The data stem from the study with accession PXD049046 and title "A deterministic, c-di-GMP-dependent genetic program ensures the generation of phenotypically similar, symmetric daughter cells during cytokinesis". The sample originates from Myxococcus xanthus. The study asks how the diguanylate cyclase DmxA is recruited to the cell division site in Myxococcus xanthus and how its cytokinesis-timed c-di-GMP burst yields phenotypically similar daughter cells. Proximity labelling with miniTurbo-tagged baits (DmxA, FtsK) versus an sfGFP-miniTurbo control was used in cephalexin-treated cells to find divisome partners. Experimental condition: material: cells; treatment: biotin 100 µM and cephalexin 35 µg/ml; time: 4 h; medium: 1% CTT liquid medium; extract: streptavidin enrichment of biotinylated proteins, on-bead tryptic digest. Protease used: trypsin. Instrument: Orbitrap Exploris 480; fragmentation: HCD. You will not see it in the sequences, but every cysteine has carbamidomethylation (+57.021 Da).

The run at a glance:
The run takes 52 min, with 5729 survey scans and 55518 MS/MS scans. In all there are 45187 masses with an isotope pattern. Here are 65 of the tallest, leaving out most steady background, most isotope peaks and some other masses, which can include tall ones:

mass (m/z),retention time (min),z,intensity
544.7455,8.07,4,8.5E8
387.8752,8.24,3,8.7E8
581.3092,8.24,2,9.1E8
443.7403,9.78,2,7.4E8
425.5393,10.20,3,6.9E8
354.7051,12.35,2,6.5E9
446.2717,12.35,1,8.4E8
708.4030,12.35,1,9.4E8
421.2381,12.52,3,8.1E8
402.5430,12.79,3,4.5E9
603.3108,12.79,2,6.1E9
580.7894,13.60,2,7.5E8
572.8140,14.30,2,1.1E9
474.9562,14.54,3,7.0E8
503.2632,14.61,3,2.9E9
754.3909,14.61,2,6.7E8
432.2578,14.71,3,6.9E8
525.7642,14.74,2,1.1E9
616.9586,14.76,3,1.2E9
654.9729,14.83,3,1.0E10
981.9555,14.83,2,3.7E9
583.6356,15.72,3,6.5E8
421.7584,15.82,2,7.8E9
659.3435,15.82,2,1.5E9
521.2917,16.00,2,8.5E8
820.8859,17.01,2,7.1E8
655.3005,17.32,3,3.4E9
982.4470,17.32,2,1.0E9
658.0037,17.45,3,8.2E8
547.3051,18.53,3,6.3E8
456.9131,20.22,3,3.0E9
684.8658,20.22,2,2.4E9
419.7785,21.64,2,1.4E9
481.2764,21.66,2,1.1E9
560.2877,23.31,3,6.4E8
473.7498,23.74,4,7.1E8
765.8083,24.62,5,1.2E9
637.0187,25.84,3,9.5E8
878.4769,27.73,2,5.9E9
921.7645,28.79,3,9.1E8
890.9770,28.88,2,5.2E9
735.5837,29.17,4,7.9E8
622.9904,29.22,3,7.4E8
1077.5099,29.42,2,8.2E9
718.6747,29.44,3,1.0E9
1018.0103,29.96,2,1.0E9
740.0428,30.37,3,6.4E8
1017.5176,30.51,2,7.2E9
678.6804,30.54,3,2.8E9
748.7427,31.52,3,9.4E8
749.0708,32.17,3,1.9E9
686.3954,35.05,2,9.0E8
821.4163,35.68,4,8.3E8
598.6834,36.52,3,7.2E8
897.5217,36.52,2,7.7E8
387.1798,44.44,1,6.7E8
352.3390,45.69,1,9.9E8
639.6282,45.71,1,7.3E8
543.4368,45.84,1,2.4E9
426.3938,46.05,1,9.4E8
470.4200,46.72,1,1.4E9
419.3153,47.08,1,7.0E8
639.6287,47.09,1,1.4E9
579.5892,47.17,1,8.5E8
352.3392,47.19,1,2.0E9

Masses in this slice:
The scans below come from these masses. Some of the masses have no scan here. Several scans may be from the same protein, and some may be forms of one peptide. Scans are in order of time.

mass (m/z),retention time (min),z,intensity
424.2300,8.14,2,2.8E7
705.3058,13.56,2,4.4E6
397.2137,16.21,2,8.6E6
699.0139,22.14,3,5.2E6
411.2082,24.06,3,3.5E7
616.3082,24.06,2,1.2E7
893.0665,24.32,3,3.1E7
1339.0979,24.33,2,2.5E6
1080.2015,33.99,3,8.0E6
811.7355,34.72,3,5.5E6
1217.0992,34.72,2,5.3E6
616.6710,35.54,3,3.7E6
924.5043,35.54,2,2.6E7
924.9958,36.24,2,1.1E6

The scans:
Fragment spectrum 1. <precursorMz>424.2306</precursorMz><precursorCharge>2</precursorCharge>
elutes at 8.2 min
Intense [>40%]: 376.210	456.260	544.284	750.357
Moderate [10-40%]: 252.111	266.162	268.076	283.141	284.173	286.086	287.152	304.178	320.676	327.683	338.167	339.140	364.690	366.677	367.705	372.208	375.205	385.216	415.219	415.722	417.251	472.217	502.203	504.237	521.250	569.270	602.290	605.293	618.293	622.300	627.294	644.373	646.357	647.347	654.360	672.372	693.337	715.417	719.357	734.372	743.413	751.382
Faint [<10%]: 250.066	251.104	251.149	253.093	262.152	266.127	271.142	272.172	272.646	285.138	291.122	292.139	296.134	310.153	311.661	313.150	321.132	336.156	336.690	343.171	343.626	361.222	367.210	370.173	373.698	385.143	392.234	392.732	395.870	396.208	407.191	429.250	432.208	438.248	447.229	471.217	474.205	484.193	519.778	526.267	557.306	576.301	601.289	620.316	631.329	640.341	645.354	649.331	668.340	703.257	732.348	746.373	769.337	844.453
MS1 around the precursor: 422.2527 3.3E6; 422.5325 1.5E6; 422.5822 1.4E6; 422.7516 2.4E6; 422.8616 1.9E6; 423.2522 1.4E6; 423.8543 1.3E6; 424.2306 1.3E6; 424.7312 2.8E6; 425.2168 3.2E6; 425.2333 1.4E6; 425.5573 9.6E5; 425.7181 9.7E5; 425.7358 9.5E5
Annotation: {"262.152": "y2", "447.229": "y4", "544.284": "y5", "272.646": "y5²⁺", "304.178": "b2", "526.267": "y5-H2O", "287.152": "b2-NH3", "415.219": "precursor-H2O²⁺", "415.722": "precursor-NH3²⁺"}
Best match: FRPGQSR
Confidence: moderate
From: Glyoxalase (MXAN_2224, Q1DA78), if the peptide is right
Another precursor seems to contribute: VGATCVSR/2 at m/z 425.22, with y3 361.222, y4 521.250, y5 622.300, y6 693.337, y7 750.357

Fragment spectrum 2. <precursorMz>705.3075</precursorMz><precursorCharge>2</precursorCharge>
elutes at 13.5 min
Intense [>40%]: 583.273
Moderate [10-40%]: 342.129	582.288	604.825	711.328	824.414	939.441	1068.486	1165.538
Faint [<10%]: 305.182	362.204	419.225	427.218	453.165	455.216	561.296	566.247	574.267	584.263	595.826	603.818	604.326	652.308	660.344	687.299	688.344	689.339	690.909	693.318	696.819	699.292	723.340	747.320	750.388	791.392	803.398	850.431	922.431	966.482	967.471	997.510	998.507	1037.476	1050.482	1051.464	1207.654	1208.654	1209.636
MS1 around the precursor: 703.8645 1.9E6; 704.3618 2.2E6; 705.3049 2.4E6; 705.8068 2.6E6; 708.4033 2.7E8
Annotation: {"305.182": "y3", "362.204": "y4", "419.225": "y5", "582.288": "y6", "711.328": "y7", "824.414": "y8", "939.441": "y9", "1068.486": "y10", "1165.538": "y11", "583.273": "y11²⁺", "342.129": "b3", "693.318": "y7-H2O", "1050.482": "y10-H2O", "1051.464": "y10-NH3", "574.267": "y11-H2O²⁺", "453.165": "b4-H2O", "455.216": "PEDL internal", "747.320": "PEDLEY internal"}
Best match: DEPEDLEYGGSAK
Confidence: very strong
From: Glyoxalase (MXAN_2224, Q1DA78)

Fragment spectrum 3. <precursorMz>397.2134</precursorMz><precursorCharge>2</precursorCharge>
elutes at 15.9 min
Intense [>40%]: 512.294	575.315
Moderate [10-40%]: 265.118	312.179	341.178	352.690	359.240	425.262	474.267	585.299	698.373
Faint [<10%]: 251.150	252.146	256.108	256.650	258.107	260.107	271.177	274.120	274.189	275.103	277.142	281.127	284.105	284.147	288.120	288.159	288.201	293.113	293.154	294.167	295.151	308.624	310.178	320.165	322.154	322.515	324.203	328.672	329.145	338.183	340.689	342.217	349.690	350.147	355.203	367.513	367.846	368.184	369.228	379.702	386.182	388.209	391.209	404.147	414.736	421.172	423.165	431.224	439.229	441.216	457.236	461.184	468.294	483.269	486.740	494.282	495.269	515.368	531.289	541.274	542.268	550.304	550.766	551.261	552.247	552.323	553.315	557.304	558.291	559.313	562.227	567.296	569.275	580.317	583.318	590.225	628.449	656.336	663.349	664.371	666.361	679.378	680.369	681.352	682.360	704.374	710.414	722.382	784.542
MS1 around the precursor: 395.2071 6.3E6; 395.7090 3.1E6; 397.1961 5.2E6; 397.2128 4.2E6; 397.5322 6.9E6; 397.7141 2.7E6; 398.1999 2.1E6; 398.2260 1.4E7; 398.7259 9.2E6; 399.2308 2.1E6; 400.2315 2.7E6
Annotation: {"288.201": "y2", "359.240": "y3", "474.267": "y4", "575.315": "y5", "288.159": "y5²⁺", "722.382": "y6", "271.177": "y2-NH3", "342.217": "y3-NH3", "457.236": "y4-NH3", "557.304": "y5-H2O", "558.291": "y5-NH3", "704.374": "y6-H2O", "352.690": "y6-H2O²⁺", "388.209": "precursor-H2O²⁺", "288.120": "TDA internal"}
Best match: AFTDALR
Confidence: very strong
From: Glyoxalase (MXAN_2224, Q1DA78)
Another precursor seems to contribute: AQEYWSIHR/3 at m/z 397.20, with y2 312.179, b3 329.145, y3 425.262, y4 512.294, y5 698.373

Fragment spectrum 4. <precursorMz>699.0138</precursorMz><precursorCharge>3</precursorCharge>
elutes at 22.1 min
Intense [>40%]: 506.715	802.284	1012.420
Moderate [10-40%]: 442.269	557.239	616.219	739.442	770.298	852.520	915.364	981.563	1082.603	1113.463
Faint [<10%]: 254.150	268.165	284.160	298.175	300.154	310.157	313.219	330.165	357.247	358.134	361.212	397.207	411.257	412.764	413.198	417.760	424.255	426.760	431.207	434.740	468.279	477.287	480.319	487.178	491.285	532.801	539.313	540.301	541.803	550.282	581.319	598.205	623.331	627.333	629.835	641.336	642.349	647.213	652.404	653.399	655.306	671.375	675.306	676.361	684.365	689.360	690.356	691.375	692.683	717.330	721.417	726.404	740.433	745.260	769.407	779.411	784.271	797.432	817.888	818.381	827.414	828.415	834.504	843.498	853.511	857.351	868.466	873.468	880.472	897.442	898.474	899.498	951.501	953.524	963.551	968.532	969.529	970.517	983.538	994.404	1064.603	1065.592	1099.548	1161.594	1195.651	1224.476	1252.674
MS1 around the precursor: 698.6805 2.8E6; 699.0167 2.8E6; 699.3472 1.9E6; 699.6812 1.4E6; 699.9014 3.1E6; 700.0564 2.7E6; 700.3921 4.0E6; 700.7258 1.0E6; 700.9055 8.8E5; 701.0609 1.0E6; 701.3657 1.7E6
Annotation: nothing assigned
Best match: no peptide assigned

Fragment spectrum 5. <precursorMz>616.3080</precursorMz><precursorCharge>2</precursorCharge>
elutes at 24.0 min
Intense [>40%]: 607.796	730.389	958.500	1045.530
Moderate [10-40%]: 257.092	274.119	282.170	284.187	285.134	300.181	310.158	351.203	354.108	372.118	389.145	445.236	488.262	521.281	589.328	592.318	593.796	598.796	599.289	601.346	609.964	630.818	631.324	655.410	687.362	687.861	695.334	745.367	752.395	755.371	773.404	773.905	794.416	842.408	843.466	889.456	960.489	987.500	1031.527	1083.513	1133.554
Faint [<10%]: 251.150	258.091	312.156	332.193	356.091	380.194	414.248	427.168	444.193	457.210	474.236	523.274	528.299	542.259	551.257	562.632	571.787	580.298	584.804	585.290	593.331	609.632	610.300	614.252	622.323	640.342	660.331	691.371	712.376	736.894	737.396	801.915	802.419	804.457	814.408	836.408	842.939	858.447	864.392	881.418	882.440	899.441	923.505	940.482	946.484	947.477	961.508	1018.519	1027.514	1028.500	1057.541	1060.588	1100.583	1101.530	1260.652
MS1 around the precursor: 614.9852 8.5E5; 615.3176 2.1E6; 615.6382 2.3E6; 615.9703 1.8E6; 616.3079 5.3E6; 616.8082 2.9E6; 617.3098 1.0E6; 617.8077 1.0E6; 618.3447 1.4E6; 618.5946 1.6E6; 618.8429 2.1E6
Annotation: {"351.203": "y3", "488.262": "y4", "601.346": "y5", "730.389": "y6", "843.466": "y7", "958.500": "y8", "1045.530": "y9", "523.274": "y9²⁺", "274.119": "b2", "389.145": "b3", "881.418": "b7", "712.376": "y6-H2O", "940.482": "y8-H2O", "1027.514": "y9-H2O", "607.796": "precursor-NH3²⁺", "380.194": "ELH internal"}
Best match: WSDIELHFGK
Confidence: very strong
From: Glyoxalase (MXAN_2224, Q1DA78)

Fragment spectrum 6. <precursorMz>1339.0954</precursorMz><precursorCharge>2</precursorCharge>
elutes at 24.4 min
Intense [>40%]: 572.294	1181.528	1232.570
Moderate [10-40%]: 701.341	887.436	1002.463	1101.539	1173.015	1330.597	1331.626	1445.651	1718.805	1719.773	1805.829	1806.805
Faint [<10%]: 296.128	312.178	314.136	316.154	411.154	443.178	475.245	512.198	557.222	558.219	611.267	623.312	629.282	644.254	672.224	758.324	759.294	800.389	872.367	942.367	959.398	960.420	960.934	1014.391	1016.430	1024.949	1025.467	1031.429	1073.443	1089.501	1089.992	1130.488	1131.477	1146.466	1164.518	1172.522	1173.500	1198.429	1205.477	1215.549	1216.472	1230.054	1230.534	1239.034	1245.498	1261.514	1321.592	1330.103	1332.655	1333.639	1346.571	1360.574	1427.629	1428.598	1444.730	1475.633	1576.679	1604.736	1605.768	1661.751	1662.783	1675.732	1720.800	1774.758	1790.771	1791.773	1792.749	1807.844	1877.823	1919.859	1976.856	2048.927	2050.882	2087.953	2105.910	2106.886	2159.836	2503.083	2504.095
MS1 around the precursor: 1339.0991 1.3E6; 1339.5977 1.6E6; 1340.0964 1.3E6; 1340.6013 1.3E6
Annotation: {"312.178": "y2", "475.245": "y3", "572.294": "y4", "701.341": "y5", "887.436": "y7", "1002.463": "y8", "1101.539": "y9", "1232.570": "y10", "1331.626": "y11", "1444.730": "y12", "1604.736": "y13", "1661.751": "y14", "1718.805": "y15", "1805.829": "y16", "1919.859": "y17", "2048.927": "y18", "1024.949": "y18²⁺", "1089.501": "y19²⁺", "1181.528": "y21²⁺", "1239.034": "y22²⁺", "316.154": "b3", "629.282": "b6", "758.324": "b7", "872.367": "b8", "959.398": "b9", "1016.430": "b10", "1073.443": "b11", "1346.571": "b13", "1576.679": "b15", "1675.732": "b16", "1790.771": "b17", "1877.823": "b18", "1976.856": "b19", "2105.910": "b20", "2503.083": "b23", "1215.549": "y10-NH3", "1172.522": "y21-H2O²⁺", "1173.015": "y21-NH3²⁺", "1230.054": "y22-H2O²⁺", "1230.534": "y22-NH3²⁺", "611.267": "b6-H2O", "942.367": "b9-NH3", "1427.629": "b14-H2O", "1428.598": "b14-NH3", "1330.103": "precursor-H2O²⁺", "1330.597": "precursor-NH3²⁺", "296.128": "PSE-H2O internal", "314.136": "PSE internal", "443.178": "PSEE internal", "557.222": "PSEEN internal", "644.254": "PSEENS internal", "1791.773": "b17 iso1", "2504.095": "b23 iso1"}
Best match: SLDPSEENSGGCLVMVDSVEPYHR
Confidence: very strong
From: Glyoxalase (MXAN_2224, Q1DA78)

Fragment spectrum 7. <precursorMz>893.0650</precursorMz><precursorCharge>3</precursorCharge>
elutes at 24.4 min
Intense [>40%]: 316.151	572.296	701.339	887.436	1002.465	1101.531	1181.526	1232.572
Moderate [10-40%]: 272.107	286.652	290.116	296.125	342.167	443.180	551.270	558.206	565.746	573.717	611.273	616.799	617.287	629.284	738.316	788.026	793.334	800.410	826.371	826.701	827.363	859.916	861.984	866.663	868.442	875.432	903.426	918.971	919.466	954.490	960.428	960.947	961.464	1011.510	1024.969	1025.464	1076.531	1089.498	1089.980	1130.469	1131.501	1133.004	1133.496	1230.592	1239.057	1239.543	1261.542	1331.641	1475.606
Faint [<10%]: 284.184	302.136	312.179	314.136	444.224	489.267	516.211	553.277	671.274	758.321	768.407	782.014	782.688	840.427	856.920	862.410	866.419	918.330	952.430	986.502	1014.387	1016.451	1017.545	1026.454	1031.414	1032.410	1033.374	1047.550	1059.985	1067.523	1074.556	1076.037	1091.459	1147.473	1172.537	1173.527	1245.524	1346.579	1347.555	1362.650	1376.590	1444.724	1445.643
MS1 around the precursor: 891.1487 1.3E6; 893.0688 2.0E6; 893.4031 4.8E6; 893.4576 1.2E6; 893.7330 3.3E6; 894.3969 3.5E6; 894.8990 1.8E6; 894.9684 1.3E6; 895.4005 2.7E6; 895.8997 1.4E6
Same neutral mass as scan 6, in a different charge state and at about the same time. The peaks in common include that scan's y9, y10, y11, y12, y18²⁺, y19²⁺, y21²⁺ and y22²⁺.
Annotation: {"312.179": "y2", "572.296": "y4", "286.652": "y4²⁺", "701.339": "y5", "800.410": "y6", "887.436": "y7", "444.224": "y7²⁺", "1002.465": "y8", "1101.531": "y9", "551.270": "y9²⁺", "1232.572": "y10", "616.799": "y10²⁺", "1331.641": "y11", "1444.724": "y12", "859.916": "y15²⁺", "903.426": "y16²⁺", "960.428": "y17²⁺", "1024.969": "y18²⁺", "1089.498": "y19²⁺", "1133.004": "y20²⁺", "1181.526": "y21²⁺", "788.026": "y21³⁺", "1239.057": "y22²⁺", "316.151": "b3", "629.284": "b6", "758.321": "b7", "1346.579": "b13", "1445.643": "b14", "342.167": "y5-H2O²⁺", "1016.451": "y18-NH3²⁺", "1172.537": "y21-H2O²⁺", "611.273": "b6-H2O", "296.125": "PSE-H2O internal", "302.136": "VDS internal", "314.136": "PSE internal", "443.180": "PSEE internal", "1025.464": "y18²⁺ iso1"}
Best match: SLDPSEENSGGCLVMVDSVEPYHR
Confidence: very strong
From: Glyoxalase (MXAN_2224, Q1DA78)

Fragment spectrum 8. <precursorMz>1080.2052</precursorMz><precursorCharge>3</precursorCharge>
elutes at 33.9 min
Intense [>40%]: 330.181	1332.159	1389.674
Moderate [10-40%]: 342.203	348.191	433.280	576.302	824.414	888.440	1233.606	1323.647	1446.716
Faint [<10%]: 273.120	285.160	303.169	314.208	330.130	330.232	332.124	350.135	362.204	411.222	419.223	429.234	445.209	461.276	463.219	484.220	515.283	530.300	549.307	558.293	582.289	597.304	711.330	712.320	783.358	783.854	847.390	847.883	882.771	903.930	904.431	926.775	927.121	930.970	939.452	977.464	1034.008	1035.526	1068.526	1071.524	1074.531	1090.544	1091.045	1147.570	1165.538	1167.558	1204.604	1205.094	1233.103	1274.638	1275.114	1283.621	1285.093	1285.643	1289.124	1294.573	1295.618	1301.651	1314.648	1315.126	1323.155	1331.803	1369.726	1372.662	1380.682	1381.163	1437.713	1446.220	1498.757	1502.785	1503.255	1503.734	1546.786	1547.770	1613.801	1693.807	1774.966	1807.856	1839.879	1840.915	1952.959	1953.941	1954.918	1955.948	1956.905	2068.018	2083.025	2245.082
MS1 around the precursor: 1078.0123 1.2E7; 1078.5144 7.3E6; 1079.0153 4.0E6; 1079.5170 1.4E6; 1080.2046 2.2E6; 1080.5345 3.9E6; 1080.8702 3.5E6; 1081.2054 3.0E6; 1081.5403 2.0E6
Relative to scan 2, this peptide measures about 1828.99 Da heavier. Shared peaks include scan 2's y4, y5, y6, y7, y8, y9 and y11.
Annotation: {"362.204": "y4", "419.223": "y5", "582.289": "y6", "711.330": "y7", "824.414": "y8", "939.452": "y9", "1165.538": "y11", "1294.573": "y12", "783.358": "y14²⁺", "847.390": "y15²⁺", "903.930": "y16²⁺", "1953.941": "y17", "977.464": "y17²⁺", "1034.008": "y18²⁺", "1090.544": "y19²⁺", "1147.570": "y20²⁺", "1204.604": "y21²⁺", "1233.103": "y22²⁺", "1283.621": "y23²⁺", "1332.159": "y24²⁺", "1389.674": "y25²⁺", "1446.220": "y26²⁺", "348.191": "b3", "461.276": "b4", "576.302": "b5", "1275.114": "y23-NH3²⁺", "1323.155": "y24-H2O²⁺", "1323.647": "y24-NH3²⁺", "1381.163": "y25-NH3²⁺", "330.181": "b3-H2O", "558.293": "b5-H2O", "433.280": "a4", "1074.531": "precursor-NH3³⁺", "273.120": "TGN internal", "314.208": "SLI internal", "332.124": "EYG-H2O internal", "342.203": "LID internal", "350.135": "EYG internal", "429.234": "SLID internal", "463.219": "LEYG internal", "597.304": "PTGNNI internal", "783.854": "y14²⁺ iso1", "904.431": "y16²⁺ iso1", "1091.045": "y19²⁺ iso1", "1233.606": "y22²⁺ iso1", "1446.716": "y26²⁺ iso1"}
Best match: FSLIDPTGNNIIFIQRDEPEDLEYGGSAK
Confidence: very strong
From: Glyoxalase (MXAN_2224, Q1DA78)

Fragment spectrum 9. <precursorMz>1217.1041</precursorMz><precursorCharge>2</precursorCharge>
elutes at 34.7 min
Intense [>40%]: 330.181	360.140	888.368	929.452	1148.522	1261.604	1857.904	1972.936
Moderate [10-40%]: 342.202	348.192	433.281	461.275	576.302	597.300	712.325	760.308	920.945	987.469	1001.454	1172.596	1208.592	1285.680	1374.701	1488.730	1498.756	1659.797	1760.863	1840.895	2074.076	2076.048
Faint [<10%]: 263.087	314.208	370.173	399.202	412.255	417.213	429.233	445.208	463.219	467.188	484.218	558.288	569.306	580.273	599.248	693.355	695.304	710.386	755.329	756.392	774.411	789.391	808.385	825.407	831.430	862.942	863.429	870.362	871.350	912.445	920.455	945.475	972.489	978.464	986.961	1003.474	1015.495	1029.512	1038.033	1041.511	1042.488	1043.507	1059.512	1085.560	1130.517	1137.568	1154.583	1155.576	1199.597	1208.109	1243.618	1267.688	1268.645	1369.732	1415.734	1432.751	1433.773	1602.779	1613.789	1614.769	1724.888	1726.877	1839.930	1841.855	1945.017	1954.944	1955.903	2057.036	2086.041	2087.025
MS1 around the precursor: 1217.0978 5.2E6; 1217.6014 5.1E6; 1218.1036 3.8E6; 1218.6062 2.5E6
Against scan 8, the neutral mass is about 805.40 Da lighter. The peaks in common include scan 8's b3, b4 and b5. Shifted by that mass, divided by the ion's charge: scan 8's y11 to 360.140 (y3 here), y17 to 1148.522 (y9 here), y24²⁺ to 929.452 (y16²⁺ here), y25²⁺ to 986.961 (y17²⁺ here), y26²⁺ to 1043.507 (y18²⁺ here).
Annotation: {"263.087": "y2", "360.140": "y3", "760.308": "y6", "888.368": "y7", "1001.454": "y8", "1148.522": "y9", "1261.604": "y10", "1374.701": "y11", "1488.730": "y12", "1602.779": "y13", "1659.797": "y14", "1760.863": "y15", "1857.904": "y16", "929.452": "y16²⁺", "1972.936": "y17", "986.961": "y17²⁺", "1043.507": "y18²⁺", "348.192": "b3", "461.275": "b4", "576.302": "b5", "774.411": "b7", "831.430": "b8", "945.475": "b9", "1059.512": "b10", "1172.596": "b11", "1285.680": "b12", "1432.751": "b13", "1945.017": "b17", "2074.076": "b18", "870.362": "y7-H2O", "871.350": "y7-NH3", "1130.517": "y9-H2O", "1840.895": "y16-NH3", "920.455": "y16-H2O²⁺", "920.945": "y16-NH3²⁺", "1955.903": "y17-NH3", "978.464": "y17-NH3²⁺", "330.181": "b3-H2O", "558.288": "b5-H2O", "756.392": "b7-H2O", "1041.511": "b10-H2O", "1042.488": "b10-NH3", "1154.583": "b11-H2O", "1155.576": "b11-NH3", "1268.645": "b12-NH3", "1415.734": "b13-NH3", "2057.036": "b18-NH3", "433.281": "a4", "1208.109": "precursor-H2O²⁺", "1208.592": "precursor-NH3²⁺", "314.208": "SLI internal", "342.202": "LID internal", "370.173": "PTGN internal", "399.202": "GNNI internal", "429.233": "SLID internal", "484.218": "PTGNN internal", "597.300": "PTGNNI internal", "987.469": "y17²⁺ iso1"}
Best match: FSLIDPTGNNIIFIQRDEPED
Confidence: very strong
From: Glyoxalase (MXAN_2224, Q1DA78)

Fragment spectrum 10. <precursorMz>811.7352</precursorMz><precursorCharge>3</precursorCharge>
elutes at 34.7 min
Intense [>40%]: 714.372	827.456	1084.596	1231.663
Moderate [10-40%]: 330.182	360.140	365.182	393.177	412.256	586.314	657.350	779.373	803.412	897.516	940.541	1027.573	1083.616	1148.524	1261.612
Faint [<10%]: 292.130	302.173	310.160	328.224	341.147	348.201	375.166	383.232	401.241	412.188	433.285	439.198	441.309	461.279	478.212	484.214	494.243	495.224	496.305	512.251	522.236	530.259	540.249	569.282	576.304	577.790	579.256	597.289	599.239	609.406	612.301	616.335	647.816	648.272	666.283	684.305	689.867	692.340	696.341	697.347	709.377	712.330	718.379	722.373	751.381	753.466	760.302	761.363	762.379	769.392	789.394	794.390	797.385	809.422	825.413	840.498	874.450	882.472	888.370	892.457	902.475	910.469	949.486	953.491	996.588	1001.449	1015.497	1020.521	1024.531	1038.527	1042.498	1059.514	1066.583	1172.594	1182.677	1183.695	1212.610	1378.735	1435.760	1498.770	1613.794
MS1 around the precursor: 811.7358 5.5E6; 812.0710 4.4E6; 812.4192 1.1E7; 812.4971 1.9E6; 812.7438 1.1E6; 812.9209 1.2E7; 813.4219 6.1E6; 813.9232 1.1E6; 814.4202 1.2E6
The same neutral mass as scan 9, at another charge and at about the same time. Shared peaks include that scan's b10, b11, y3, y6, y7, y8, y9 and y10.
Annotation: {"360.140": "y3", "760.302": "y6", "888.370": "y7", "1001.449": "y8", "1148.524": "y9", "1261.612": "y10", "461.279": "b4", "576.304": "b5", "1059.514": "b10", "1172.594": "b11", "330.182": "b3-H2O", "1042.498": "b10-NH3", "433.285": "a4"}
Best match: FSLIDPTGNNIIFIQRDEPED
Confidence: strong
From: Glyoxalase (MXAN_2224, Q1DA78)

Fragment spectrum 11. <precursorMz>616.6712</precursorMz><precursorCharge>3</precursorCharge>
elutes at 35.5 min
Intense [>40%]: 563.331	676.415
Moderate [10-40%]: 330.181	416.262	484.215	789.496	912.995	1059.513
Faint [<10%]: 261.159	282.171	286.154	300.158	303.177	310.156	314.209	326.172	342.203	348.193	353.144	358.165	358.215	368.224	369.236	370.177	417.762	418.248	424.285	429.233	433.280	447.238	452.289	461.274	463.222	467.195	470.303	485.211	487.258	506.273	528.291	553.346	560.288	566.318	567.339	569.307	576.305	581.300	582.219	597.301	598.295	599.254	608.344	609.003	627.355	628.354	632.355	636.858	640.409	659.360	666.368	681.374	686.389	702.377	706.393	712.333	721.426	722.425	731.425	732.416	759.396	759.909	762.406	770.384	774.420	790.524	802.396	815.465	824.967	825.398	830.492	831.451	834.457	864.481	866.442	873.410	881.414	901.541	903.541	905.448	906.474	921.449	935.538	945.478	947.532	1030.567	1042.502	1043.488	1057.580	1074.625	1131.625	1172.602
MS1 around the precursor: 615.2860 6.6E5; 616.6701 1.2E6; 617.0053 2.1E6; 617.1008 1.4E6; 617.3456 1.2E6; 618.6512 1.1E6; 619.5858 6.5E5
Compared with scan 10, this peptide measures about 585.19 Da lighter. Recurring here: scan 10's b4, b5, b10 and b11. Moved by the same mass: scan 10's y7 to 303.177 (y2 here), y8 to 416.262 (y3 here), y9 to 563.331 (y4 here), y10 to 676.415 (y5 here).
Annotation: {"303.177": "y2", "416.262": "y3", "563.331": "y4", "282.171": "y4²⁺", "676.415": "y5", "789.496": "y6", "903.541": "y7", "636.858": "y11²⁺", "348.193": "b3", "461.274": "b4", "576.305": "b5", "945.478": "b9", "1059.513": "b10", "1172.602": "b11", "286.154": "y2-NH3", "1057.580": "y9-NH3", "330.181": "b3-H2O", "433.280": "a4", "261.159": "IF internal", "314.209": "SLI internal", "326.172": "IDP internal", "342.203": "LID internal", "429.233": "SLID internal", "484.215": "PTGNN internal", "597.301": "PTGNNI internal"}
Best match: FSLIDPTGNNIIFIQR
Confidence: very strong
From: Glyoxalase (MXAN_2224, Q1DA78)

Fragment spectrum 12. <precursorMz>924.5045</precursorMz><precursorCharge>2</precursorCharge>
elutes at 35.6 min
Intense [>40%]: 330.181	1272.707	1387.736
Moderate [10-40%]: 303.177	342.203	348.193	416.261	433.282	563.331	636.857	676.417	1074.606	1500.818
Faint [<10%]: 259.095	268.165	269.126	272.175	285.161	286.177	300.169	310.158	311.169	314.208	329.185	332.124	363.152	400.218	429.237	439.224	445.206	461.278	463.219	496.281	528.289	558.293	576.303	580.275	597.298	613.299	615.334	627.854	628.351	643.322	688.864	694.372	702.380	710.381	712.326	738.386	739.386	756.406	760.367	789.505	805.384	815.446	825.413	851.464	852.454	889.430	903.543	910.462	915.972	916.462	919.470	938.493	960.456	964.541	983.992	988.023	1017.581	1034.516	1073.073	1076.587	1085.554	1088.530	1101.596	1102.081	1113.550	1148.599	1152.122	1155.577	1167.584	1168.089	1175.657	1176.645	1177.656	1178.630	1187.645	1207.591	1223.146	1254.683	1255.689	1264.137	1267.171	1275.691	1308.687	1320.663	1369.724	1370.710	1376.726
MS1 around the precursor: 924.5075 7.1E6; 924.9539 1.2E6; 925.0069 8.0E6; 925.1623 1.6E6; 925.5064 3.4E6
The same neutral mass as scan 11, in a different charge state and at about the same time. The peaks in common include that scan's b5, y2, y3, y4, y5, y6, y7 and y11²⁺.
Annotation: {"303.177": "y2", "416.261": "y3", "563.331": "y4", "676.417": "y5", "789.505": "y6", "903.543": "y7", "1017.581": "y8", "1074.606": "y9", "1175.657": "y10", "1272.707": "y11", "636.857": "y11²⁺", "1387.736": "y12", "694.372": "y12²⁺", "1500.818": "y13", "348.193": "b3", "461.278": "b4", "576.303": "b5", "1255.689": "y11-NH3", "627.854": "y11-H2O²⁺", "628.351": "y11-NH3²⁺", "1369.724": "y12-H2O", "1370.710": "y12-NH3", "330.181": "b3-H2O", "558.293": "b5-H2O", "1155.577": "b11-NH3", "433.282": "a4", "314.208": "SLI internal", "342.203": "LID internal", "429.237": "SLID internal", "597.298": "PTGNNI internal"}
Best match: FSLIDPTGNNIIFIQR
Confidence: very strong
From: Glyoxalase (MXAN_2224, Q1DA78)

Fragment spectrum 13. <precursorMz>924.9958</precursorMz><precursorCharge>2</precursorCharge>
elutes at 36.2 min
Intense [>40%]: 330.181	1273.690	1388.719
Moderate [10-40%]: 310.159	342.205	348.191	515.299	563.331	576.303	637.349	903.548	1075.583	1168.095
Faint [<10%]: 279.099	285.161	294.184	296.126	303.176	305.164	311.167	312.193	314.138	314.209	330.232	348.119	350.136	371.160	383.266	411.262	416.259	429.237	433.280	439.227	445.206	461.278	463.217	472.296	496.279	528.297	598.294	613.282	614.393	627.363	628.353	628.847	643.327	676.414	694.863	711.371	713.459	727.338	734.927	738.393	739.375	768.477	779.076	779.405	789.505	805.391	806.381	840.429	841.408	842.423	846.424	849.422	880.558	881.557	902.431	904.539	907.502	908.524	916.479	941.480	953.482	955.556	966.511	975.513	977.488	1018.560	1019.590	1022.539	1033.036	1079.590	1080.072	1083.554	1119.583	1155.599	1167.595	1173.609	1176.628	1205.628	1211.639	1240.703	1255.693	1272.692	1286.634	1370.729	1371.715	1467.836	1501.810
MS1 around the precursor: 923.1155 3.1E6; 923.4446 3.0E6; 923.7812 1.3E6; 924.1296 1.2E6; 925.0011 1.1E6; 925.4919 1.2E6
Against scan 12, this peptide measures about 0.98 Da heavier. The peaks in common include that scan's b4, b5, y2, y3, y4, y5, y6 and y7. Shifted by that mass, divided by the ion's charge: scan 12's y8 to 1018.560, y9 to 1075.583, y10 to 1176.628, y11 to 1273.690, y11²⁺ to 637.349.
Annotation: {"303.176": "y2", "416.259": "y3", "563.331": "y4", "676.414": "y5", "789.505": "y6", "903.548": "y7", "1018.560": "y8", "1075.583": "y9", "1176.628": "y10", "1273.690": "y11", "637.349": "y11²⁺", "1388.719": "y12", "694.863": "y12²⁺", "1501.810": "y13", "348.191": "b3", "461.278": "b4", "576.303": "b5", "1255.693": "y11-H2O", "628.353": "y11-H2O²⁺", "628.847": "y11-NH3²⁺", "1370.729": "y12-H2O", "1371.715": "y12-NH3", "330.181": "b3-H2O", "433.280": "a4", "916.479": "precursor-NH3²⁺", "314.209": "SLI internal", "342.205": "LID internal", "429.237": "SLID internal"}
Best match: FSLIDPTGN[Deamidated]NIIFIQR
Confidence: strong
Other contenders: FSLIDPTGNN[Deamidated]IIFIQR, very weak
These differ only in where the modification sits.
From: Glyoxalase (MXAN_2224, Q1DA78)

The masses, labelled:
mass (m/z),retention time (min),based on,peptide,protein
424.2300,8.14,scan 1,FRPGQSR (uncertain),"Glyoxalase (Q1DA78), if the peptide is right"
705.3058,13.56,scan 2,DEPEDLEYGGSAK,Glyoxalase (Q1DA78)
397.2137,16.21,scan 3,AFTDALR,Glyoxalase (Q1DA78)
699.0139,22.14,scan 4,unlabelled,-
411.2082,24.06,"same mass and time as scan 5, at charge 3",WSDIELHFGK,Glyoxalase (Q1DA78)
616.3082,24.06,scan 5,WSDIELHFGK,Glyoxalase (Q1DA78)
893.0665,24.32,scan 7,SLDPSEENSGGCLVMVDSVEPYHR,Glyoxalase (Q1DA78)
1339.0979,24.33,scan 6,SLDPSEENSGGCLVMVDSVEPYHR,Glyoxalase (Q1DA78)
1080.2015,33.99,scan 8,FSLIDPTGNNIIFIQRDEPEDLEYGGSAK,Glyoxalase (Q1DA78)
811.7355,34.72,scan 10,FSLIDPTGNNIIFIQRDEPED,Glyoxalase (Q1DA78)
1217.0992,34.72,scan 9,FSLIDPTGNNIIFIQRDEPED,Glyoxalase (Q1DA78)
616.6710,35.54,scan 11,FSLIDPTGNNIIFIQR,Glyoxalase (Q1DA78)
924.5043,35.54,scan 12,FSLIDPTGNNIIFIQR,Glyoxalase (Q1DA78)
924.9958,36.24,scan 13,FSLIDPTGN[Deamidated]NIIFIQR (site uncertain),Glyoxalase (Q1DA78)

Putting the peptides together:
- Scans 2, 3, 5, 6, 7, 8, 9, 10, 11, 12 and 13: 7 peptides of Glyoxalase (MXAN_2224, Q1DA78). These scans cover residues 67-76, 80-110 and 134-162 of its 280 residues. Scan 1 may belong here too.